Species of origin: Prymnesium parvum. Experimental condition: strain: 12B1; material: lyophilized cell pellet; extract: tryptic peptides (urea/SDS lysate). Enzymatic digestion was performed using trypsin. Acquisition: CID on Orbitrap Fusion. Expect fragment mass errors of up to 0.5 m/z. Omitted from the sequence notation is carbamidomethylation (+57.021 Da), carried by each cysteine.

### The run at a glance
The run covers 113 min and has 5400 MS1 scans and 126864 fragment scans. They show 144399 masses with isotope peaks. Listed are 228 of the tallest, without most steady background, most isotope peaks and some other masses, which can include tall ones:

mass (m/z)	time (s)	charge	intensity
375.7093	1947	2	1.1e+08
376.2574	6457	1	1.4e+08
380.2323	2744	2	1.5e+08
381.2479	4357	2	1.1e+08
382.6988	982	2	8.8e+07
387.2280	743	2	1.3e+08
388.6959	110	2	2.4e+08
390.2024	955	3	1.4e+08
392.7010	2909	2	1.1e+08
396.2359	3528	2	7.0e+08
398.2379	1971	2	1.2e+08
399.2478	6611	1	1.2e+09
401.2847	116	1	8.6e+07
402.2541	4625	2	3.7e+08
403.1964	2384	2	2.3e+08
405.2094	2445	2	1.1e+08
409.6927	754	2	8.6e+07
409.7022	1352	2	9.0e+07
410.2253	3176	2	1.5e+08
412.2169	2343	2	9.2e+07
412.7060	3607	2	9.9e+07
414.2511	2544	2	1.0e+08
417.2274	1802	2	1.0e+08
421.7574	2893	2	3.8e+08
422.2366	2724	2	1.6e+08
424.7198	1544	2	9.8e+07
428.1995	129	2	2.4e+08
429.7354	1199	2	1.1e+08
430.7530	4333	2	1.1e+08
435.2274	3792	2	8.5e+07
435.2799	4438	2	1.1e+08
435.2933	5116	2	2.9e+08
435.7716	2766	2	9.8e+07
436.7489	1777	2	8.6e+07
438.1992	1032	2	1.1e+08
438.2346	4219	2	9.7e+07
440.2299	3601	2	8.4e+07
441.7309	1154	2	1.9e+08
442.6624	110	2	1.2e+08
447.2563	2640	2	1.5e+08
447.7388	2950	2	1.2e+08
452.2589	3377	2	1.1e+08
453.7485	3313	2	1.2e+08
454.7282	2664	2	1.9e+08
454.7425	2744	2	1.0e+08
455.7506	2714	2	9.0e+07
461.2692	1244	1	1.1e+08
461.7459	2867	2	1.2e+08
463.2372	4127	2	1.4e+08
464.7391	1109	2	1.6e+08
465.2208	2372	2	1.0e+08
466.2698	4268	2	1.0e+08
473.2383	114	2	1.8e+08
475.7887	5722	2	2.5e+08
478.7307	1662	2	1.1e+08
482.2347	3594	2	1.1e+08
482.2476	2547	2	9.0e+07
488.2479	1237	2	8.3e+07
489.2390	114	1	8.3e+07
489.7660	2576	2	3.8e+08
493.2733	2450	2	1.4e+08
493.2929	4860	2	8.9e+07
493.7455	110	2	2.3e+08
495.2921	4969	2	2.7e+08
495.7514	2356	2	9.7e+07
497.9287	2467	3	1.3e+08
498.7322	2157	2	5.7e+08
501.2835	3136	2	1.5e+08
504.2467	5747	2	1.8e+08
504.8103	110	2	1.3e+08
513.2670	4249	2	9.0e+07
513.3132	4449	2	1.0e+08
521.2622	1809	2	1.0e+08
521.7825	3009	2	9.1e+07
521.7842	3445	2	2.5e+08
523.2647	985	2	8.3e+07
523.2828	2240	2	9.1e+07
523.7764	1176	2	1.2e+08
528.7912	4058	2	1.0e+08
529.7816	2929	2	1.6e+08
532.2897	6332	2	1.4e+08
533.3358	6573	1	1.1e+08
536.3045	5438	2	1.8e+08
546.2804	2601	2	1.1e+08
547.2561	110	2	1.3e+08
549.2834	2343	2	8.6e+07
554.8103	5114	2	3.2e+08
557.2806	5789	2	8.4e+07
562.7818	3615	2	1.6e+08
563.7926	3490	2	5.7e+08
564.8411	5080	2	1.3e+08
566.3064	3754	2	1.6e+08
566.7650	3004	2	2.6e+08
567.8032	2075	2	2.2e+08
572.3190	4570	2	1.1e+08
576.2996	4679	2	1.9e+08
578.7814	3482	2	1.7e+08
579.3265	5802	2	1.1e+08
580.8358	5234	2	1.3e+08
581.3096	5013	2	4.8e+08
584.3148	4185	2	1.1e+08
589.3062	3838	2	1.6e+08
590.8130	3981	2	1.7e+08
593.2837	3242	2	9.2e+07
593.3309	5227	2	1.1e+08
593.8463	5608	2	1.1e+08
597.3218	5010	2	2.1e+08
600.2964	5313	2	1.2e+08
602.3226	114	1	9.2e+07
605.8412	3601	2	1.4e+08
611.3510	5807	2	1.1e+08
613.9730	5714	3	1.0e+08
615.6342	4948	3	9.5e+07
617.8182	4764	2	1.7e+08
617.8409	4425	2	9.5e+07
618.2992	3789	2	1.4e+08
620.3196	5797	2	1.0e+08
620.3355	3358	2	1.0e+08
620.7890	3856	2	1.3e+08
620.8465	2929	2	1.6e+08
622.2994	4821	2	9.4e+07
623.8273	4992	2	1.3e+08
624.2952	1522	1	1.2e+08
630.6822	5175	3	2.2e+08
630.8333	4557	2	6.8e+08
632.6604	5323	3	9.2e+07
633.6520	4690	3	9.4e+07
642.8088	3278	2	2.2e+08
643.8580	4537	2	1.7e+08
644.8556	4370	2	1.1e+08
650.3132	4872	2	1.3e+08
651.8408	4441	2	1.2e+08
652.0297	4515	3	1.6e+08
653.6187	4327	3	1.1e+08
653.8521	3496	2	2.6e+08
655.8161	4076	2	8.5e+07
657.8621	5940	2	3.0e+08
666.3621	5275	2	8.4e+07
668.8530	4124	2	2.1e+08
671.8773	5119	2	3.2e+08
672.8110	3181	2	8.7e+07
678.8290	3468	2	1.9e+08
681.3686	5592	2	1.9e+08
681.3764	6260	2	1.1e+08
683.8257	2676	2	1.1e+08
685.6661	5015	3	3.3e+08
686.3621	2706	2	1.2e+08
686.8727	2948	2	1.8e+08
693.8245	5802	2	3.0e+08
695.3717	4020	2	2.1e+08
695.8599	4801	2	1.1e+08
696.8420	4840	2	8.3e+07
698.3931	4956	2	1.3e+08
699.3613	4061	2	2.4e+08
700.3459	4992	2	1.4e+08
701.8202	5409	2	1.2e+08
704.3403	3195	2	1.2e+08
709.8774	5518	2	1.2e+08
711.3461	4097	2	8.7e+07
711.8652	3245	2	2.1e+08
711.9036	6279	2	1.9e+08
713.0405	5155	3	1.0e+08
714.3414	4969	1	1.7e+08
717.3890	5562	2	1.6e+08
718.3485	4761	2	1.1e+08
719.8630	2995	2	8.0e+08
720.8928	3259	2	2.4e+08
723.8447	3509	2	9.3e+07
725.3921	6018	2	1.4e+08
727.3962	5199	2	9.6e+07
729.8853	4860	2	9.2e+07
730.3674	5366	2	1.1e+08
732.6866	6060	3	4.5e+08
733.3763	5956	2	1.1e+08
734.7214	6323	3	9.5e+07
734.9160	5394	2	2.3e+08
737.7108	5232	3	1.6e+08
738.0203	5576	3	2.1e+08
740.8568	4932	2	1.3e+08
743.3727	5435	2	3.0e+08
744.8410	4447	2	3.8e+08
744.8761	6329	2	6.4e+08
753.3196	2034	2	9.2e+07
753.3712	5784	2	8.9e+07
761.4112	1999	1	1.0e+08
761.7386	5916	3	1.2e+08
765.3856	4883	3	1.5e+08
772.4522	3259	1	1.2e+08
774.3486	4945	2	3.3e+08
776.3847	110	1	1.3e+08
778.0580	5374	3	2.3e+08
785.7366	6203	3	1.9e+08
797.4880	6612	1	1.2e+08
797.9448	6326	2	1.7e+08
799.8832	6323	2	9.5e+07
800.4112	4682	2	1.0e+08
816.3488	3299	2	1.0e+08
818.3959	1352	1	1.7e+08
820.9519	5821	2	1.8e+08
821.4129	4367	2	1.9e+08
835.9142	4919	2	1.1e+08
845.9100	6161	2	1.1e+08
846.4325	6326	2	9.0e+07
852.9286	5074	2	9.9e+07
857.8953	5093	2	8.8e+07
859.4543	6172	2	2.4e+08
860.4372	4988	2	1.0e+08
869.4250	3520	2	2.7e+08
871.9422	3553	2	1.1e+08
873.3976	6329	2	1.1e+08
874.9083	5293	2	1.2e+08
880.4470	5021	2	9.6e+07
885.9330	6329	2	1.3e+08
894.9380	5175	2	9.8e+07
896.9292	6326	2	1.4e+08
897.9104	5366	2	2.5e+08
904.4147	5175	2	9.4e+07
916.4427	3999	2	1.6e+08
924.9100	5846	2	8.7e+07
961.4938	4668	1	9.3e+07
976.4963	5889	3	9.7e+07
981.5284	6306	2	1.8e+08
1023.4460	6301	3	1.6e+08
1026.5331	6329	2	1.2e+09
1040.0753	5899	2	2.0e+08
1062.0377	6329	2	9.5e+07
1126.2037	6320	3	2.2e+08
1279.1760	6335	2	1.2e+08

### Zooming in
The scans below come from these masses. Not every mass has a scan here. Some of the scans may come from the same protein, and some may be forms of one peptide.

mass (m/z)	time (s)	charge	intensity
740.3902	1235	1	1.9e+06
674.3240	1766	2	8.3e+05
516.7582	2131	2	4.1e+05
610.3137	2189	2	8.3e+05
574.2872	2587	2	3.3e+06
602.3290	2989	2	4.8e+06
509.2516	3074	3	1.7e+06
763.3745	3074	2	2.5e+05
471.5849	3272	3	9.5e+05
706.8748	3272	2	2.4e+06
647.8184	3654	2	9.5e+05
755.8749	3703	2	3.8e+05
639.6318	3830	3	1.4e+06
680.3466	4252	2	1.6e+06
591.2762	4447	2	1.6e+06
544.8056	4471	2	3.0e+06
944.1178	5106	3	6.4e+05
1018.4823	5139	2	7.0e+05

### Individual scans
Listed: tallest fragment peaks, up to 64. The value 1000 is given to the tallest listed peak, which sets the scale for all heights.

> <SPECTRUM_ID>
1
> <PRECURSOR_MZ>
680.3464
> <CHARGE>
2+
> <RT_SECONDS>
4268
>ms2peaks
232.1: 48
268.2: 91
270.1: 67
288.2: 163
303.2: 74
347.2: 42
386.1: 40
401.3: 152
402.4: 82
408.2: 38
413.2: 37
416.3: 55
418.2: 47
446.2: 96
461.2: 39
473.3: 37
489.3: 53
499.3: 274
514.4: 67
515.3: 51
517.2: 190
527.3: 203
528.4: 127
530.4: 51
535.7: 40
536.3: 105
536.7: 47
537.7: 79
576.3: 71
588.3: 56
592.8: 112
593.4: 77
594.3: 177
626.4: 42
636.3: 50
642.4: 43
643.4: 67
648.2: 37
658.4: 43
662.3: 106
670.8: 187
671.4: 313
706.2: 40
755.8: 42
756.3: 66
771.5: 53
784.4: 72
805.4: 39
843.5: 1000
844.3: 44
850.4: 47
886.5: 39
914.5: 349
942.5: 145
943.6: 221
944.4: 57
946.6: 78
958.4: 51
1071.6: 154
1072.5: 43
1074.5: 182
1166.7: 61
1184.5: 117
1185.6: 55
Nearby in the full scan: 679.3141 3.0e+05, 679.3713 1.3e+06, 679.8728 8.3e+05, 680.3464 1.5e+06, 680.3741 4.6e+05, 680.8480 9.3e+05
Labelled peaks: 347.2 y_3 +SLK; 461.2 y_4 +N; 576.3 y_5 +D; 843.5 y_8 +PGL; 914.5 y_9 +A; 1074.5 y_10 +C; 537.7 y_10++; 594.3 y_11++ +L; 446.2 b_4; 517.2 b_5 +A; 784.4 b_8 +PGL; 268.2 b_3-H2O; 499.3 b_5-H2O; 418.2 a_4; 489.3 a_5; 844.3 y_8 iso1
Putative peptide: ATLCAPGLDNSLK
Confidence: 0.99
Close rivals: n/a

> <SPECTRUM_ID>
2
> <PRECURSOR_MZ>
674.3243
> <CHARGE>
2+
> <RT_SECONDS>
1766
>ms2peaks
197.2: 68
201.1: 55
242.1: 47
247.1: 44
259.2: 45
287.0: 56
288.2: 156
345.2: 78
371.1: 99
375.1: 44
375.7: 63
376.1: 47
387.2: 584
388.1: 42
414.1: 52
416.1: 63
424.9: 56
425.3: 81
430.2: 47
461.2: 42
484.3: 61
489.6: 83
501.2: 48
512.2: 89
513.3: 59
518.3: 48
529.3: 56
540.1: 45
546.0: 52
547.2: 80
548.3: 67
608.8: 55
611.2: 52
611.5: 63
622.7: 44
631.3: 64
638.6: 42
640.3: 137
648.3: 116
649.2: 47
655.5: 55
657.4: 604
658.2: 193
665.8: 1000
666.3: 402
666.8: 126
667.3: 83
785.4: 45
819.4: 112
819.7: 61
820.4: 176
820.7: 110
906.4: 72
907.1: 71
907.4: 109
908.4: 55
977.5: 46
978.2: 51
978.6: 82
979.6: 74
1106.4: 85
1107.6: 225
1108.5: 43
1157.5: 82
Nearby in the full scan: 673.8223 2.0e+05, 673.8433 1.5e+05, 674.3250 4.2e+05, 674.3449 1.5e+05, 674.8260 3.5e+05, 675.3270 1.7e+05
Labelled peaks: 345.2 y_3 +AVR; 547.2 y_5 +SD; 648.3 y_6 +T; 819.4 y_8 +GN; 906.4 y_9 +S; 977.5 y_10 +A; 489.6 y_10++; 1106.4 y_11 +E; 242.1 b_2 +QL; 371.1 b_3 +E; 631.3 y_6-NH3; 425.3 b_4-NH3; 512.2 b_5-NH3; 501.2 a_5; 665.8 prec-H2O++; 666.3 prec-NH3++; 649.2 y_6 iso1
Putative peptide: QLEASGNTSDAVR
Confidence: 0.99
Close rivals: n/a

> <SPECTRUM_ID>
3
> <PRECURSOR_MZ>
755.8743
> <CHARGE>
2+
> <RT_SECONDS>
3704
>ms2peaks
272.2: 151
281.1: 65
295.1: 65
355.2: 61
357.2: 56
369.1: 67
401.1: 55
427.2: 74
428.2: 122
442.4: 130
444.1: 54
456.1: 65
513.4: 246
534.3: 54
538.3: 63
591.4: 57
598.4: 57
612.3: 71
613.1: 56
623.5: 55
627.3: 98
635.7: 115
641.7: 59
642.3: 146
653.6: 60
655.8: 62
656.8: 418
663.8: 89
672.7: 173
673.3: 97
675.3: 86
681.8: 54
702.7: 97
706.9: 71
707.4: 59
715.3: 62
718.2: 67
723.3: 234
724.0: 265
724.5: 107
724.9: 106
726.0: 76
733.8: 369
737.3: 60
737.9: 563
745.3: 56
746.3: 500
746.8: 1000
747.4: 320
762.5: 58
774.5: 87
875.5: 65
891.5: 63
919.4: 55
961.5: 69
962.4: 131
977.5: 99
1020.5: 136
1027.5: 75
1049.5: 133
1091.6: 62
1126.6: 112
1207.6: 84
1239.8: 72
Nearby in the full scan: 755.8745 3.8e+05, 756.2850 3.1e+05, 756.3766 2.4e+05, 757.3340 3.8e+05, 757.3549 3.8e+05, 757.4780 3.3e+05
Labelled peaks: 272.2 y_2 +PR; 442.4 y_4 +GL; 513.4 y_5 +A; 627.3 y_6 +N; 774.5 y_7 +F; 875.5 y_8 +T; 962.4 y_9 +S; 1049.5 y_10 +S; 612.3 y_12++ +SS; 655.8 y_13++ +S; 737.3 b_8; 1126.6 b_12; 1239.8 b_13 +L; 357.2 b_4-H2O; 444.1 b_5-H2O; 746.8 prec-H2O++
Putative peptide: LSSSSSSTFNAGLPR
Confidence: 0.99
Close rivals: n/a

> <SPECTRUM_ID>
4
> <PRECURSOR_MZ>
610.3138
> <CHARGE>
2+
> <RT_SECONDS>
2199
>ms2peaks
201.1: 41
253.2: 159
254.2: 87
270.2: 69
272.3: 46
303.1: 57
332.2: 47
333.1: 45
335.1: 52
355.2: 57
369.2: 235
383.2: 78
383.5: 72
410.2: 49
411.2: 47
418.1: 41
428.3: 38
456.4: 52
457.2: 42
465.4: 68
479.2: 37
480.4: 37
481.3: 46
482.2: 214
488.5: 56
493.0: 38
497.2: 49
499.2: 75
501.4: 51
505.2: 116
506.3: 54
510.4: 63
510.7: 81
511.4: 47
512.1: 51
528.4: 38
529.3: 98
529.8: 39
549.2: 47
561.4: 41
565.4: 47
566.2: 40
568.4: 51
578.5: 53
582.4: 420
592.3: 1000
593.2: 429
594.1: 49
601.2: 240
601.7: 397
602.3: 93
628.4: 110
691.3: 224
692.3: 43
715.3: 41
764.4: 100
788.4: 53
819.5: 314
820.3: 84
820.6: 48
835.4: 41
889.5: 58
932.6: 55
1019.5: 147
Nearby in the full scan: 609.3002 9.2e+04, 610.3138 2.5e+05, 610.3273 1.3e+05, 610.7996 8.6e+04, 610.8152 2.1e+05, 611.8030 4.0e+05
Labelled peaks: 505.2 y_5; 592.3 y_6 +S; 691.3 y_7 +V; 819.5 y_8 +Q; 410.2 y_8++; 932.6 y_9 +I; 1019.5 y_10 +S; 510.7 y_10++; 201.1 b_2 +VT; 529.3 b_5 +SIQ; 628.4 b_6 +V; 270.2 b_3-H2O; 383.2 b_4-H2O; 601.7 prec-H2O++; 593.2 y_6 iso1; 692.3 y_7 iso1
Putative peptide: VTSIQVSSDGAR
Confidence: 0.99
Close rivals: n/a

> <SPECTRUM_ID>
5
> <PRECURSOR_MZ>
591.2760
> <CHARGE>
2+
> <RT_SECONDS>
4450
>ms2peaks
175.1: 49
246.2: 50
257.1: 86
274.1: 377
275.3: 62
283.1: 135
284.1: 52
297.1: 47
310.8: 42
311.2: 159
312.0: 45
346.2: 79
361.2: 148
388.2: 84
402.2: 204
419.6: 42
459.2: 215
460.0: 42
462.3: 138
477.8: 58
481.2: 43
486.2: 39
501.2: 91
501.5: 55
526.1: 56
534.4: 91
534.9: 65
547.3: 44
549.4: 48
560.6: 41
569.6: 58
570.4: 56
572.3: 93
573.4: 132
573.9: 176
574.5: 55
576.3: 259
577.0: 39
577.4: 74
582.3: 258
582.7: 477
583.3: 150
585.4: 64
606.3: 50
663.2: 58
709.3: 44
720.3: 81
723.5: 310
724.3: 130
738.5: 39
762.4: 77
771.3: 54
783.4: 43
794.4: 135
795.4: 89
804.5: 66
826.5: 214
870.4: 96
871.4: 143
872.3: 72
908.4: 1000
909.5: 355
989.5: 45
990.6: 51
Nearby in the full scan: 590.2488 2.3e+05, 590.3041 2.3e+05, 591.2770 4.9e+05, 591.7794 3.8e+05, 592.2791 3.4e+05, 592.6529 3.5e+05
Labelled peaks: 175.1 y_1 +R; 361.2 y_2 +W; 462.3 y_3 +T; 576.3 y_4 +N; 723.5 y_5 +F; 794.4 y_6 +A; 908.4 y_7 +N; 534.9 y_8++ +C; 274.1 b_2 +LC; 388.2 b_3 +N; 459.2 b_4 +A; 606.3 b_5 +F; 720.3 b_6 +N; 257.1 b_2-NH3; 989.5 b_8-H2O; 246.2 a_2; 582.7 prec-H2O++; 460.0 b_4 iso1; 724.3 y_5 iso1; 795.4 y_6 iso1; 909.5 y_7 iso1
Putative peptide: LCNAFNTWR
Confidence: 0.99
Close rivals: n/a

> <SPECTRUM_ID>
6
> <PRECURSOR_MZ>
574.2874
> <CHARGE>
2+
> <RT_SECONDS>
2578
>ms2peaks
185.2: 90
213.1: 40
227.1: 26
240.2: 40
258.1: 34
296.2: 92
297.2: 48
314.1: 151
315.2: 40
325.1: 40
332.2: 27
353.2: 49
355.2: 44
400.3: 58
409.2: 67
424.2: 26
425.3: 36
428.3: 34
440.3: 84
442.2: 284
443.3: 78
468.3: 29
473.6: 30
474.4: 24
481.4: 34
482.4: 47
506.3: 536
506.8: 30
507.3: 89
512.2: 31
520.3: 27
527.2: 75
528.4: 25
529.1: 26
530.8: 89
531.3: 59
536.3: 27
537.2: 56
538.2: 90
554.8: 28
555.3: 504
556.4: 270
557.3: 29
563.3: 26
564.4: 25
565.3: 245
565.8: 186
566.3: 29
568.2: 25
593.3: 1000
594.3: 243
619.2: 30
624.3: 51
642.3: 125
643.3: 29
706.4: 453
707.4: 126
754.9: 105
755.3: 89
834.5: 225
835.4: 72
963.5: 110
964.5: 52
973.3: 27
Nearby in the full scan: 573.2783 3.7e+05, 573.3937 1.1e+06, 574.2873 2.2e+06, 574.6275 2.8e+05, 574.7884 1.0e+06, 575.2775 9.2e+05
Labelled peaks: 409.2 y_3 +YAR; 506.3 y_4 +P; 593.3 y_5 +S; 706.4 y_6 +I; 834.5 y_7 +Q; 963.5 y_8 +E; 530.8 y_9++ +P; 185.2 b_2 +SP; 314.1 b_3 +E; 442.2 b_4 +Q; 555.3 b_5 +I; 642.3 b_6 +S; 296.2 b_3-H2O; 424.2 b_4-H2O; 425.3 b_4-NH3; 538.2 b_5-NH3; 624.3 b_6-H2O; 527.2 a_5; 565.3 prec-H2O++; 443.3 b_4 iso1; 594.3 y_5 iso1; 643.3 b_6 iso1; 707.4 y_6 iso1; 835.4 y_7 iso1; 964.5 y_8 iso1
Putative peptide: SPEQISPYAR
Confidence: 0.99
Close rivals: n/a

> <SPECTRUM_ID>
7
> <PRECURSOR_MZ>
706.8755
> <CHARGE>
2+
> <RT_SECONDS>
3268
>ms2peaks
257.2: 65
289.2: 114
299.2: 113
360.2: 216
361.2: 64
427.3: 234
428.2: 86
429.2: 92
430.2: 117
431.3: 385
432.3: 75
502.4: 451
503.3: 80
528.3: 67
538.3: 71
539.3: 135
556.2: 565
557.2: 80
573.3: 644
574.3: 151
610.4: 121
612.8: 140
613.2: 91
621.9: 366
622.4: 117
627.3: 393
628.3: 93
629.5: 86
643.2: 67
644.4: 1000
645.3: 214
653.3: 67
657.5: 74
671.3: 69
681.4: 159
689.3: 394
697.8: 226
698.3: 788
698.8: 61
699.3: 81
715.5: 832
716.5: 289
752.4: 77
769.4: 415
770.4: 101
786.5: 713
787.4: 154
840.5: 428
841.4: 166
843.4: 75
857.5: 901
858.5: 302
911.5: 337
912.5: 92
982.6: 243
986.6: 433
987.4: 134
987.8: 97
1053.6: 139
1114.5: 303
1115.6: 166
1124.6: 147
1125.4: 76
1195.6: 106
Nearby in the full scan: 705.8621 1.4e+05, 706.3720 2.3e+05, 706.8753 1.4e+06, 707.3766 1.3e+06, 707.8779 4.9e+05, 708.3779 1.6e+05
Labelled peaks: 289.2 y_3 +AAK; 360.2 y_4 +A; 431.3 y_5 +A; 502.4 y_6 +A; 573.3 y_7 +A; 644.4 y_8 +A; 715.5 y_9 +A; 786.5 y_10 +A; 857.5 y_11 +A; 986.6 y_12 +E; 1114.5 y_13 +Q; 621.9 y_14++ +Q; 657.5 y_15++ +A; 299.2 b_3 +VAQ; 427.3 b_4 +Q; 556.2 b_5 +E; 627.3 b_6 +A; 698.3 b_7 +A; 769.4 b_8 +A; 840.5 b_9 +A; 911.5 b_10 +A; 982.6 b_11 +A; 1053.6 b_12 +A; 1124.6 b_13 +A; 1195.6 b_14 +A; 538.3 b_5-H2O; 539.3 b_5-NH3; 610.4 b_6-NH3; 681.4 b_7-NH3; 752.4 b_8-NH3; 528.3 a_5; 697.8 prec-H2O++; 361.2 y_4 iso1; 428.2 b_4 iso1; 432.3 y_5 iso1; 503.3 y_6 iso1; 557.2 b_5 iso1; 574.3 y_7 iso1; 628.3 b_6 iso1; 645.3 y_8 iso1; 716.5 y_9 iso1; 770.4 b_8 iso1; 787.4 y_10 iso1; 841.4 b_9 iso1; 858.5 y_11 iso1; 912.5 b_10 iso1; 987.4 y_12 iso1; 1115.6 y_13 iso1; 1125.4 b_13 iso1
Putative peptide: VAQQEAAAAAAAAAAK
Confidence: 0.99
Close rivals: n/a

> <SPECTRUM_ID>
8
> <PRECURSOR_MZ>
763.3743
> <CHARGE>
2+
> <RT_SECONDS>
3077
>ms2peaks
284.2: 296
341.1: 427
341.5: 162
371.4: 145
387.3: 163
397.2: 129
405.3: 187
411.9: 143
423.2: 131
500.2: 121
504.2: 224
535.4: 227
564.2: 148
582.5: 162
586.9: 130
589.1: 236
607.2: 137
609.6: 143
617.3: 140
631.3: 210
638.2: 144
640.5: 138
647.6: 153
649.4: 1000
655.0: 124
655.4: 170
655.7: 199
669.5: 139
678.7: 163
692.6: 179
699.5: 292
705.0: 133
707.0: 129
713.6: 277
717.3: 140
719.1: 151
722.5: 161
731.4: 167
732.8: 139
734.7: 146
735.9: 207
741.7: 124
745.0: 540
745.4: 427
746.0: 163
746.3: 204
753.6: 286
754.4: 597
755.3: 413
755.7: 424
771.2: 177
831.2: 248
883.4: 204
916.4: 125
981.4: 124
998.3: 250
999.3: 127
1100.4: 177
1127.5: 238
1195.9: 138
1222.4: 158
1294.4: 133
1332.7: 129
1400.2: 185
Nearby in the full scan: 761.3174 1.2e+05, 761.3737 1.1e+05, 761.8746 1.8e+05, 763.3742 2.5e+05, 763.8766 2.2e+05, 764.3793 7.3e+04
Labelled peaks: 755.7 y_7; 883.4 y_8 +K; 998.3 y_9 +D; 1127.5 y_10 +E; 564.2 y_10++; 649.4 y_12++ +GI; 707.0 y_13++ +D; 771.2 b_7; 1294.4 b_12; 981.4 y_9-NH3; 916.4 b_8-H2O; 500.2 a_5; 754.4 prec-H2O++; 999.3 y_9 iso1
Putative peptide: LDGIEDKYTTASGR
Confidence: 0.99
Close rivals: n/a

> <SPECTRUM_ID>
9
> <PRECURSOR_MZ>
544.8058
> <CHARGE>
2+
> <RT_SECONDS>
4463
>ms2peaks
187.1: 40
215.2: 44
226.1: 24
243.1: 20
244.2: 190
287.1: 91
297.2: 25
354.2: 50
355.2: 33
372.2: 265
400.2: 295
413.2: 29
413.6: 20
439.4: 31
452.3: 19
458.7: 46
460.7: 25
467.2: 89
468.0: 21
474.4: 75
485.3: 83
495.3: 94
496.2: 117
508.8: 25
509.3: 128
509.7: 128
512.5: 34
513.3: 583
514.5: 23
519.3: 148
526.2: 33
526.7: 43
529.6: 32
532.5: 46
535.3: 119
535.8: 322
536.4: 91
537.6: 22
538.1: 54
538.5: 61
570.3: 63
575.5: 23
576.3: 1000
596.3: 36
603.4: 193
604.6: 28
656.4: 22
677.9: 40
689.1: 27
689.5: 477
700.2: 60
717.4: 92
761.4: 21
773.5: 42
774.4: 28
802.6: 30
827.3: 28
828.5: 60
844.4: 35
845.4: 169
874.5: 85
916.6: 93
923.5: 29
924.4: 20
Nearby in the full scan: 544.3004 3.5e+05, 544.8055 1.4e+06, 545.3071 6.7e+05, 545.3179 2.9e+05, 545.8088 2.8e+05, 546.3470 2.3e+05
Labelled peaks: 244.2 y_2 +PK; 372.2 y_3 +Q; 519.3 y_4 +F; 576.3 y_5 +G; 689.5 y_6 +L; 916.6 y_8 +NL; 458.7 y_8++; 509.3 y_9++ +T; 287.1 b_3 +ATN; 400.2 b_4 +L; 513.3 b_5 +L; 570.3 b_6 +G; 717.4 b_7 +F; 845.4 b_8 +Q; 226.1 y_2-H2O; 354.2 y_3-H2O; 495.3 b_5-H2O; 496.2 b_5-NH3; 828.5 b_8-NH3; 485.3 a_5; 535.8 prec-H2O++; 514.5 b_5 iso1
Putative peptide: ATNLLGFQPK
Confidence: 0.99
Close rivals: n/a

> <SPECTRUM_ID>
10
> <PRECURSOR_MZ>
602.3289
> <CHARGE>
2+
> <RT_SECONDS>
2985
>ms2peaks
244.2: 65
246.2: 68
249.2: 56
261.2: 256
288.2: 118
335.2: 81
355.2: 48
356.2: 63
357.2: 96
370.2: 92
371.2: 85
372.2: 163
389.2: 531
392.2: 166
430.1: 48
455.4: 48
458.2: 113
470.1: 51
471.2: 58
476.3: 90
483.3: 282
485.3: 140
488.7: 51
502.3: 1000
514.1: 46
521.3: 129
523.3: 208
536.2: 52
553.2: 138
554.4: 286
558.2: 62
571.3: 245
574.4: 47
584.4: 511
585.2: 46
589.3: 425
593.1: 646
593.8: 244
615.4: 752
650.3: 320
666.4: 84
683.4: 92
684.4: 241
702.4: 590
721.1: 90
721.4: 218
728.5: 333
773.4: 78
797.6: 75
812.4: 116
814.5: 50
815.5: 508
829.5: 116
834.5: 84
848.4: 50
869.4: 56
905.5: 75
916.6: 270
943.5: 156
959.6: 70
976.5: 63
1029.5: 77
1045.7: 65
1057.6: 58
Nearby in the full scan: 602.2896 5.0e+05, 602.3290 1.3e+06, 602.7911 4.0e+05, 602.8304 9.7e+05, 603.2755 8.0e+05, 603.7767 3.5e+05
Labelled peaks: 261.2 y_2 +NK; 389.2 y_3 +Q; 502.3 y_4 +I; 615.4 y_5 +I; 728.5 y_6 +L; 829.5 y_7 +T; 916.6 y_8 +S; 1045.7 y_9 +E; 523.3 y_9++; 288.2 b_3 +SAE; 476.3 b_5 +ST; 589.3 b_6 +L; 702.4 b_7 +I; 815.5 b_8 +I; 943.5 b_9 +Q; 1057.6 b_10 +N; 244.2 y_2-NH3; 372.2 y_3-NH3; 485.3 y_4-NH3; 357.2 b_4-H2O; 458.2 b_5-H2O; 571.3 b_6-H2O; 684.4 b_7-H2O; 797.6 b_8-H2O; 1029.5 a_10; 593.1 prec-H2O++
Putative peptide: SAESTLIIQNK
Confidence: 0.99
Close rivals: n/a

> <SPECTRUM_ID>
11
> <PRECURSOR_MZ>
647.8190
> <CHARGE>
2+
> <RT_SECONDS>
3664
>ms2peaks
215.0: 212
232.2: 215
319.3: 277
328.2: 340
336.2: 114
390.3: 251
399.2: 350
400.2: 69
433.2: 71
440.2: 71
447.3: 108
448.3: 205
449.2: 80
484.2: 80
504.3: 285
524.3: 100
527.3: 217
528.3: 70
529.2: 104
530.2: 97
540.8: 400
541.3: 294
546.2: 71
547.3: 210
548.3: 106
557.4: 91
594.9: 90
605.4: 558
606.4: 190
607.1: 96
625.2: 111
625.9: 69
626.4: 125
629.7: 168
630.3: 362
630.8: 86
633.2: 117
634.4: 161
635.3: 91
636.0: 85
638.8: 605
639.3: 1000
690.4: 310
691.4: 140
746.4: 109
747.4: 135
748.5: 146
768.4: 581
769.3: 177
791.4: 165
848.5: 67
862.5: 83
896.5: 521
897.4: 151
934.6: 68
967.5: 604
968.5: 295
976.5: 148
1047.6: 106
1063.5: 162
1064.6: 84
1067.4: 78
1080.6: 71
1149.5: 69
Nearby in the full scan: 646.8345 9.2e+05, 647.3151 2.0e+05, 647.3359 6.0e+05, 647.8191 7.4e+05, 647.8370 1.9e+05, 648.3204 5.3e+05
Labelled peaks: 232.2 y_2 +GR; 319.3 y_3 +S; 390.3 y_4 +A; 504.3 y_5 +N; 605.4 y_6 +T; 768.4 y_7 +Y; 896.5 y_8 +Q; 967.5 y_9 +A; 484.2 y_9++; 1080.6 y_10 +I; 540.8 y_10++; 215.0 b_2 +DV; 328.2 b_3 +I; 399.2 b_4 +A; 527.3 b_5 +Q; 690.4 b_6 +Y; 791.4 b_7 +T; 976.5 b_9 +NA; 1063.5 b_10 +S; 638.8 prec-H2O++; 400.2 b_4 iso1; 528.3 b_5 iso1; 606.4 y_6 iso1; 691.4 b_6 iso1; 769.3 y_7 iso1; 897.4 y_8 iso1; 968.5 y_9 iso1; 1064.6 b_10 iso1
Putative peptide: DVIAQYTNASGR
Confidence: 0.99
Close rivals: n/a

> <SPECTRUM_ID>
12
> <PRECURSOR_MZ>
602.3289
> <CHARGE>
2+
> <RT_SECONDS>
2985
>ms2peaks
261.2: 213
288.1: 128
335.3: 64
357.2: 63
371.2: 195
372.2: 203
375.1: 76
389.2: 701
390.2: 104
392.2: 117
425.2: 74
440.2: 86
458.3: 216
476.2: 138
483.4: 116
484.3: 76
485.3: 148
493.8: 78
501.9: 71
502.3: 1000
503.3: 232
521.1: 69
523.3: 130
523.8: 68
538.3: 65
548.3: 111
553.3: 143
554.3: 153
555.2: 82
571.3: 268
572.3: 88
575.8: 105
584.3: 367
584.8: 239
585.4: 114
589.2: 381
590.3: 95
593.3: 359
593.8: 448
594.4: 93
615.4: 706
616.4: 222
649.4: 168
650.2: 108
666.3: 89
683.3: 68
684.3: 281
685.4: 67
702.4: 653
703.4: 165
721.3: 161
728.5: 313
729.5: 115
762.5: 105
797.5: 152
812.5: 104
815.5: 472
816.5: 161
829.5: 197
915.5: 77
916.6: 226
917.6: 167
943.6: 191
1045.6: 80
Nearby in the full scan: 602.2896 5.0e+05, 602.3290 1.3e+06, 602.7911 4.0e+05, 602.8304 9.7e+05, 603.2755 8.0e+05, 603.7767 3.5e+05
The same precursor as scan 10 and at about the same time. The peaks in common include scan 10's y_3, y_4, y_5, y_6, y_7, y_8, y_9 and y_9++.
Labelled peaks: 261.2 y_2 +NK; 389.2 y_3 +Q; 502.3 y_4 +I; 615.4 y_5 +I; 728.5 y_6 +L; 829.5 y_7 +T; 916.6 y_8 +S; 1045.6 y_9 +E; 523.3 y_9++; 288.1 b_3 +SAE; 375.1 b_4 +S; 476.2 b_5 +T; 589.2 b_6 +L; 702.4 b_7 +I; 815.5 b_8 +I; 943.6 b_9 +Q; 371.2 y_3-H2O; 372.2 y_3-NH3; 485.3 y_4-NH3; 812.5 y_7-NH3; 357.2 b_4-H2O; 458.3 b_5-H2O; 571.3 b_6-H2O; 684.3 b_7-H2O; 797.5 b_8-H2O; 915.5 a_9; 593.8 prec-H2O++; 390.2 y_3 iso1; 503.3 y_4 iso1; 572.3 b_6-H2O iso1; 590.3 b_6 iso1; 616.4 y_5 iso1; 703.4 b_7 iso1; 729.5 y_6 iso1; 816.5 b_8 iso1; 917.6 y_8 iso1
Putative peptide: SAESTLIIQNK
Confidence: 0.99
Close rivals: n/a

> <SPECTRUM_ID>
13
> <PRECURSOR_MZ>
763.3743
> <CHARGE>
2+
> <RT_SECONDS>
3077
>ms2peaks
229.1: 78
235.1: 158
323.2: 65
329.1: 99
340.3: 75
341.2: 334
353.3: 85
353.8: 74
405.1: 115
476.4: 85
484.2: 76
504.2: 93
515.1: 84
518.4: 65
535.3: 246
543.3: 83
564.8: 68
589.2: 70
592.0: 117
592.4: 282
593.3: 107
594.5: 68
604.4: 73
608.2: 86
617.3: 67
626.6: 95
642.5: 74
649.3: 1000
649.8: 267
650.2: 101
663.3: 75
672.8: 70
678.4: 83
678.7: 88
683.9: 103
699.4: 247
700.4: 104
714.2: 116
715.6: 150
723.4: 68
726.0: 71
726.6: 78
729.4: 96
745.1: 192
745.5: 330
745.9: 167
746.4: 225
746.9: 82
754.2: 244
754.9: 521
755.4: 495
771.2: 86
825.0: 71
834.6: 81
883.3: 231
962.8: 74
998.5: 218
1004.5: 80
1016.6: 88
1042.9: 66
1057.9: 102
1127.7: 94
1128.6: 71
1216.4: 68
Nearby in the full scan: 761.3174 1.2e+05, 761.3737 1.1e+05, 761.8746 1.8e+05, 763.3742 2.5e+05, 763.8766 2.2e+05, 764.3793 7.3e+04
The same precursor as scan 8 and at about the same time. Shared peaks include scan 8's b_7, y_7, y_8, y_9, y_10 and y_12++.
Labelled peaks: 592.4 y_6; 755.4 y_7 +Y; 883.3 y_8 +K; 998.5 y_9 +D; 1127.7 y_10 +E; 649.3 y_12++ +GI; 229.1 b_2 +LD; 771.2 b_7; 518.4 b_9++ +YT; 604.4 b_11++ +TA; 593.3 y_6 iso1; 1128.6 y_10 iso1
Putative peptide: LDGIEDKYTTASGR
Confidence: 0.99
Close rivals: n/a

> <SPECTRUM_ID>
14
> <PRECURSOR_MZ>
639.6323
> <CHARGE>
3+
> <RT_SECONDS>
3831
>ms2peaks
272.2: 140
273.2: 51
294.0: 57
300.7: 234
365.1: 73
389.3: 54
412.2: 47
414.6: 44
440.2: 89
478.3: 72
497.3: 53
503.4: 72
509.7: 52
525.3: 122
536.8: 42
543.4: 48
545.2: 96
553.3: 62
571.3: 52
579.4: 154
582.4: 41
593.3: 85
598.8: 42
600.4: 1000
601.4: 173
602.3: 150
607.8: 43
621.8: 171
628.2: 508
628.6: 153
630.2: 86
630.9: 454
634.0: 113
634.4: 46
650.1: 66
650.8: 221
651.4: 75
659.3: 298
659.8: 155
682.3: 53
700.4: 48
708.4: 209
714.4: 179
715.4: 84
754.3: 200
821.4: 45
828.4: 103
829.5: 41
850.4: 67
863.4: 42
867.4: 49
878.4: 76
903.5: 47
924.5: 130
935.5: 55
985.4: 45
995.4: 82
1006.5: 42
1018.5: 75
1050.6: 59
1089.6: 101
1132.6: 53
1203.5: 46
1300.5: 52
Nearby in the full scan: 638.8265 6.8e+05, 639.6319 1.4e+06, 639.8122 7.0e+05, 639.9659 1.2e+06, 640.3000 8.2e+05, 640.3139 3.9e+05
Labelled peaks: 389.3 y_3 +TLR; 503.4 y_4 +N; 600.4 y_5 +P; 300.7 y_5++; 714.4 y_6 +N; 828.4 y_7 +N; 903.5 b_8; 1018.5 b_9 +D; 509.7 b_9++; 1089.6 b_10 +A; 545.2 b_10++; 1203.5 b_11 +N; 659.3 b_12++ +N; 582.4 y_5-H2O; 651.4 b_6-H2O; 593.3 b_11-H2O++; 634.0 prec-H2O+++; 601.4 y_5 iso1; 715.4 y_6 iso1; 829.5 y_7 iso1
Putative peptide: SLMAHESFDANNPNTLR
Confidence: 0.90
Close rivals: n/a

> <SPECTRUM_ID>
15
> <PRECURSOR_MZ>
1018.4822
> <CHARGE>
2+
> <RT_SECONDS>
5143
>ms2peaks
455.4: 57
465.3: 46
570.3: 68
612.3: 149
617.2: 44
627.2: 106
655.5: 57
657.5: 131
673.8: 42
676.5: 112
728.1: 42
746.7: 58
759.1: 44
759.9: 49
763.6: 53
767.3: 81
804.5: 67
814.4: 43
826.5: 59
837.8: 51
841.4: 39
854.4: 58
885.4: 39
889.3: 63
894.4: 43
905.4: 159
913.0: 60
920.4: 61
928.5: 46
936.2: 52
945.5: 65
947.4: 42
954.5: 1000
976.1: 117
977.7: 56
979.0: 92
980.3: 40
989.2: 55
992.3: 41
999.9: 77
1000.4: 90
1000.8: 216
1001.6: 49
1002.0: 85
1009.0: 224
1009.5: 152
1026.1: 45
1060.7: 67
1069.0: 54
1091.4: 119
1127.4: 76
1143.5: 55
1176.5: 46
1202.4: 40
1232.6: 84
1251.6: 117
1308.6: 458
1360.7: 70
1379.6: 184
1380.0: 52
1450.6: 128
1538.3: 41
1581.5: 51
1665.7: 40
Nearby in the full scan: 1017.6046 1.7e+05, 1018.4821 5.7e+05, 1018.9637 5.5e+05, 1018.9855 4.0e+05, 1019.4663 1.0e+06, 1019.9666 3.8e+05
Labelled peaks: 676.5 y_6; 804.5 y_7 +Q; 905.4 y_8 +T; 1091.4 y_10 +DA; 1251.6 y_11 +C; 1308.6 y_12 +G; 1379.6 y_13 +A; 1450.6 y_14 +A; 455.4 b_4; 657.5 b_6 +MA; 945.5 b_9 +AGC; 1060.7 b_10 +D; 1232.6 b_12 +AT; 1360.7 b_13 +Q; 767.3 b_8-H2O; 1009.5 prec-H2O++
Putative peptide: VLLEMAAGCDATQTDALEK
Confidence: 0.99
Close rivals: n/a

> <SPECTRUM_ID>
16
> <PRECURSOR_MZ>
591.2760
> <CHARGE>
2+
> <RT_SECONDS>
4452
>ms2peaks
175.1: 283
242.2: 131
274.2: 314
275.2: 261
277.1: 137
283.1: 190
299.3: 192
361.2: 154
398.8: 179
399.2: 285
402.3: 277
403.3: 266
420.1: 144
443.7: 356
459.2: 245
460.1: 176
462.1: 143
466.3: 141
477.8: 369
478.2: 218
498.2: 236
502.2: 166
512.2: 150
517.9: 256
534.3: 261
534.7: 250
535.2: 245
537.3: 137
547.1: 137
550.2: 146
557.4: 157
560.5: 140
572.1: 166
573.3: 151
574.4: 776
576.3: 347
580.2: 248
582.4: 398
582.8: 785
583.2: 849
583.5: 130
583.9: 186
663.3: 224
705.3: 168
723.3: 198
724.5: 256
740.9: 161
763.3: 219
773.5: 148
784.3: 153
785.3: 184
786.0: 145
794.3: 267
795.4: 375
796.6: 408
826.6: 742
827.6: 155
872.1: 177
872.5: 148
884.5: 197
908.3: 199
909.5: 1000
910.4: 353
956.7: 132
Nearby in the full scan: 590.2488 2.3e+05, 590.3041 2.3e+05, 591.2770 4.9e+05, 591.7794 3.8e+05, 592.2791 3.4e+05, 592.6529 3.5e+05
The same precursor as scan 5 and at about the same time. Recurring here: scan 5's y_1, y_2, y_3, y_4, y_5, y_6, y_7 and y_8++.
Labelled peaks: 175.1 y_1 +R; 361.2 y_2 +W; 462.1 y_3 +T; 576.3 y_4 +N; 723.3 y_5 +F; 794.3 y_6 +A; 908.3 y_7 +N; 534.7 y_8++ +C; 274.2 b_2 +LC; 459.2 b_4 +NA; 582.4 prec-H2O++
Putative peptide: LCNAFNTWR
Confidence: 0.99
Close rivals: n/a

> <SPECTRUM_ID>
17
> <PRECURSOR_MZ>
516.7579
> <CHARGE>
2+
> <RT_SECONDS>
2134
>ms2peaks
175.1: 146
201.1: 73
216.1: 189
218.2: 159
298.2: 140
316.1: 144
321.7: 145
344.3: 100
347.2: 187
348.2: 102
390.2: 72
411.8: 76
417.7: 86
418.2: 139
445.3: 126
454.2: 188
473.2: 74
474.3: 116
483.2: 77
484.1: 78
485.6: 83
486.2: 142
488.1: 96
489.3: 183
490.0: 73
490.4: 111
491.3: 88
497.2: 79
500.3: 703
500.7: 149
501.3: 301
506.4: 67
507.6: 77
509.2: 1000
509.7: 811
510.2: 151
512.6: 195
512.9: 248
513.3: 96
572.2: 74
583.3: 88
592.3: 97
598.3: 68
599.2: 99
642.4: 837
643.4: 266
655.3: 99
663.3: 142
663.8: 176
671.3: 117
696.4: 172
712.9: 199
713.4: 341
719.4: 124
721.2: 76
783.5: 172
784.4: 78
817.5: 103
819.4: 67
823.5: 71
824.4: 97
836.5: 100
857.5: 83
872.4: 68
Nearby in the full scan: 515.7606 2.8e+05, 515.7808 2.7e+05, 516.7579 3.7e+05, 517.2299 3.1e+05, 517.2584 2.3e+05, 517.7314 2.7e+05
Labelled peaks: none made
Putative peptide: unknown

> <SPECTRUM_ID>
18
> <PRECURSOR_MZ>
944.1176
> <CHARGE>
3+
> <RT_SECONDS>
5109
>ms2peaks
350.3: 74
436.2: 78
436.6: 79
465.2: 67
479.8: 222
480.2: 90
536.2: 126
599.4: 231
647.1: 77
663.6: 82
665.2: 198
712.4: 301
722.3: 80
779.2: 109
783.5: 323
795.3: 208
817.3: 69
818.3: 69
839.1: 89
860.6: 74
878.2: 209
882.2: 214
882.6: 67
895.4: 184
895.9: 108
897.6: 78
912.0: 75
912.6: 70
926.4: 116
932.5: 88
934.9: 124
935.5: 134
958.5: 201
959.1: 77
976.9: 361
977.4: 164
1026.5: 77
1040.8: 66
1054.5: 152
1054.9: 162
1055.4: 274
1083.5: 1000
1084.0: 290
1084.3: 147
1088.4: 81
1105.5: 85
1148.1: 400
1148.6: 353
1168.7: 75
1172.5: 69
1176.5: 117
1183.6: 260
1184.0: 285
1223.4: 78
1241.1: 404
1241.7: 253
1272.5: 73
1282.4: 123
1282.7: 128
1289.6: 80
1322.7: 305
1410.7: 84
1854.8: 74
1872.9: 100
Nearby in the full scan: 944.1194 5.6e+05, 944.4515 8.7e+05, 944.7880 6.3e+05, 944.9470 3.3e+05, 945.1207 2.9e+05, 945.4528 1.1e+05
Labelled peaks: 958.5 y_9; 479.8 y_9++; 795.3 y_15++; 895.4 y_17++ +SL; 976.9 y_18++ +Y; 1026.5 y_19++ +V; 1055.4 y_20++ +G; 1083.5 y_21++ +G; 1148.1 y_22++ +E; 1184.0 y_23++ +A; 1241.1 y_24++ +D; 1322.7 y_25++ +Y; 882.2 y_25+++; 350.3 b_3 +GEY; 465.2 b_4 +D; 536.2 b_5 +A; 665.2 b_6 +E; 722.3 b_7 +G; 779.2 b_8 +G; 878.2 b_9 +V; 1872.9 b_18; 647.1 b_6-H2O; 1223.4 b_12-H2O; 1854.8 b_18-H2O
Putative peptide: GEYDAEGGVYSLTLSQTTPPTPGQPHK
Confidence: 0.90
Close rivals: n/a

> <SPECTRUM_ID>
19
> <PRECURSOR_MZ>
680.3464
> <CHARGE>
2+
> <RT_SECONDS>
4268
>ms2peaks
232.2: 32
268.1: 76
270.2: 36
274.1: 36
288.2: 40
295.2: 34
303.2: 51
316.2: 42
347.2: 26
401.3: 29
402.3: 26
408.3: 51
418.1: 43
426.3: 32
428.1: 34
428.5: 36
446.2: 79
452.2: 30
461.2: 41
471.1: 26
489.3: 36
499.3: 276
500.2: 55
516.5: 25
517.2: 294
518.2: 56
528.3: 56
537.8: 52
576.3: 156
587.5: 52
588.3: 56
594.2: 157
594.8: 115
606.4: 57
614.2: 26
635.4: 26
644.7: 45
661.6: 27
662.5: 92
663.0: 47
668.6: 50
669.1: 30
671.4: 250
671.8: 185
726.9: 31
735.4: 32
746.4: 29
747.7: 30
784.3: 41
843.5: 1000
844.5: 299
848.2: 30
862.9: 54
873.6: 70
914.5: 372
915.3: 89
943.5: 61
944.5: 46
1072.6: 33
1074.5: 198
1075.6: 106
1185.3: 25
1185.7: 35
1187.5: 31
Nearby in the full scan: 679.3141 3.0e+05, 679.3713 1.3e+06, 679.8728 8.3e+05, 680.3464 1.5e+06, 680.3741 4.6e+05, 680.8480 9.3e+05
Same precursor as scan 1 and at about the same time. Recurring here: scan 1's y_3, y_4, y_5, y_8, y_9, y_10, y_10++ and y_11++.
Labelled peaks: 347.2 y_3 +SLK; 461.2 y_4 +N; 576.3 y_5 +D; 746.4 y_7 +GL; 843.5 y_8 +P; 914.5 y_9 +A; 1074.5 y_10 +C; 537.8 y_10++; 1187.5 y_11 +L; 594.2 y_11++; 446.2 b_4; 517.2 b_5 +A; 614.2 b_6 +P; 784.3 b_8 +GL; 268.1 b_3-H2O; 499.3 b_5-H2O; 489.3 a_5; 500.2 b_5-H2O iso1; 518.2 b_5 iso1; 844.5 y_8 iso1; 1075.6 y_10 iso1
Putative peptide: ATLCAPGLDNSLK
Confidence: 0.99
Close rivals: n/a

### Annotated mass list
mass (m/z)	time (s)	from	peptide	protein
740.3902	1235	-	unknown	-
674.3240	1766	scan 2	QLEASGNTSDAVR	Intraflagellar transport protein 140 homolog (A0AB34J5I0)
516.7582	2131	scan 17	unknown	-
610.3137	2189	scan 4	VTSIQVSSDGAR	Intraflagellar transport protein 140 homolog (A0AB34J5I0)
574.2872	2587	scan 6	SPEQISPYAR	NAD-dependent epimerase/dehydratase domain-containing protein (A0AB34IJV8)
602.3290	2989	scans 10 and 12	SAESTLIIQNK	NAD-dependent epimerase/dehydratase domain-containing protein (A0AB34IJV8)
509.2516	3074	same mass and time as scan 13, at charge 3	LDGIEDKYTTASGR	Aminopeptidase N (A0AB34K2L6)
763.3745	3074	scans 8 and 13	LDGIEDKYTTASGR	Aminopeptidase N (A0AB34K2L6)
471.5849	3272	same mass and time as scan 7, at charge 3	VAQQEAAAAAAAAAAK	50S ribosomal protein L9, chloroplastic (A0AB34INN8)
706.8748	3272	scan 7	VAQQEAAAAAAAAAAK	50S ribosomal protein L9, chloroplastic (A0AB34INN8)
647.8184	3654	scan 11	DVIAQYTNASGR	Intraflagellar transport protein 140 homolog (A0AB34J5I0)
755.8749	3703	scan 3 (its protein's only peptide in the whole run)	LSSSSSSTFNAGLPR	PIPK domain-containing protein (A0AB34K9N1) (rests on one peptide)
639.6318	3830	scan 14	SLMAHESFDANNPNTLR	Aminopeptidase N (A0AB34K2L6)
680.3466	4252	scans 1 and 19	ATLCAPGLDNSLK	Aminopeptidase N (A0AB34K2L6)
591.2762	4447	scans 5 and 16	LCNAFNTWR	Aminopeptidase N (A0AB34K2L6)
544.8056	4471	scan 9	ATNLLGFQPK	NAD-dependent epimerase/dehydratase domain-containing protein (A0AB34IJV8)
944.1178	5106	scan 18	GEYDAEGGVYSLTLSQTTPPTPGQPHK	Aminopeptidase N (A0AB34K2L6)
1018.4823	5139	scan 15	VLLEMAAGCDATQTDALEK	Aminopeptidase N (A0AB34K2L6)

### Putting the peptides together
- Scans 1, 5, 8, 13, 14, 15, 16, 18 and 19: 6 peptides of Aminopeptidase N (AB1Y20_008908, A0AB34K2L6). These scans cover residues 233-246, 491-517, 607-625, 637-649, 805-821 and 864-872 of its 908 residues.
- Scans 2, 4 and 11: 3 peptides of Intraflagellar transport protein 140 homolog (AB1Y20_005165, A0AB34J5I0). These scans cover residues 569-580, 817-828 and 902-914 of its 1446 residues.
- Scans 6, 9, 10 and 12: 3 peptides of NAD-dependent epimerase/dehydratase domain-containing protein (AB1Y20_012869, A0AB34IJV8). These scans cover residues 29-39, 119-128 and 306-315 of its 353 residues.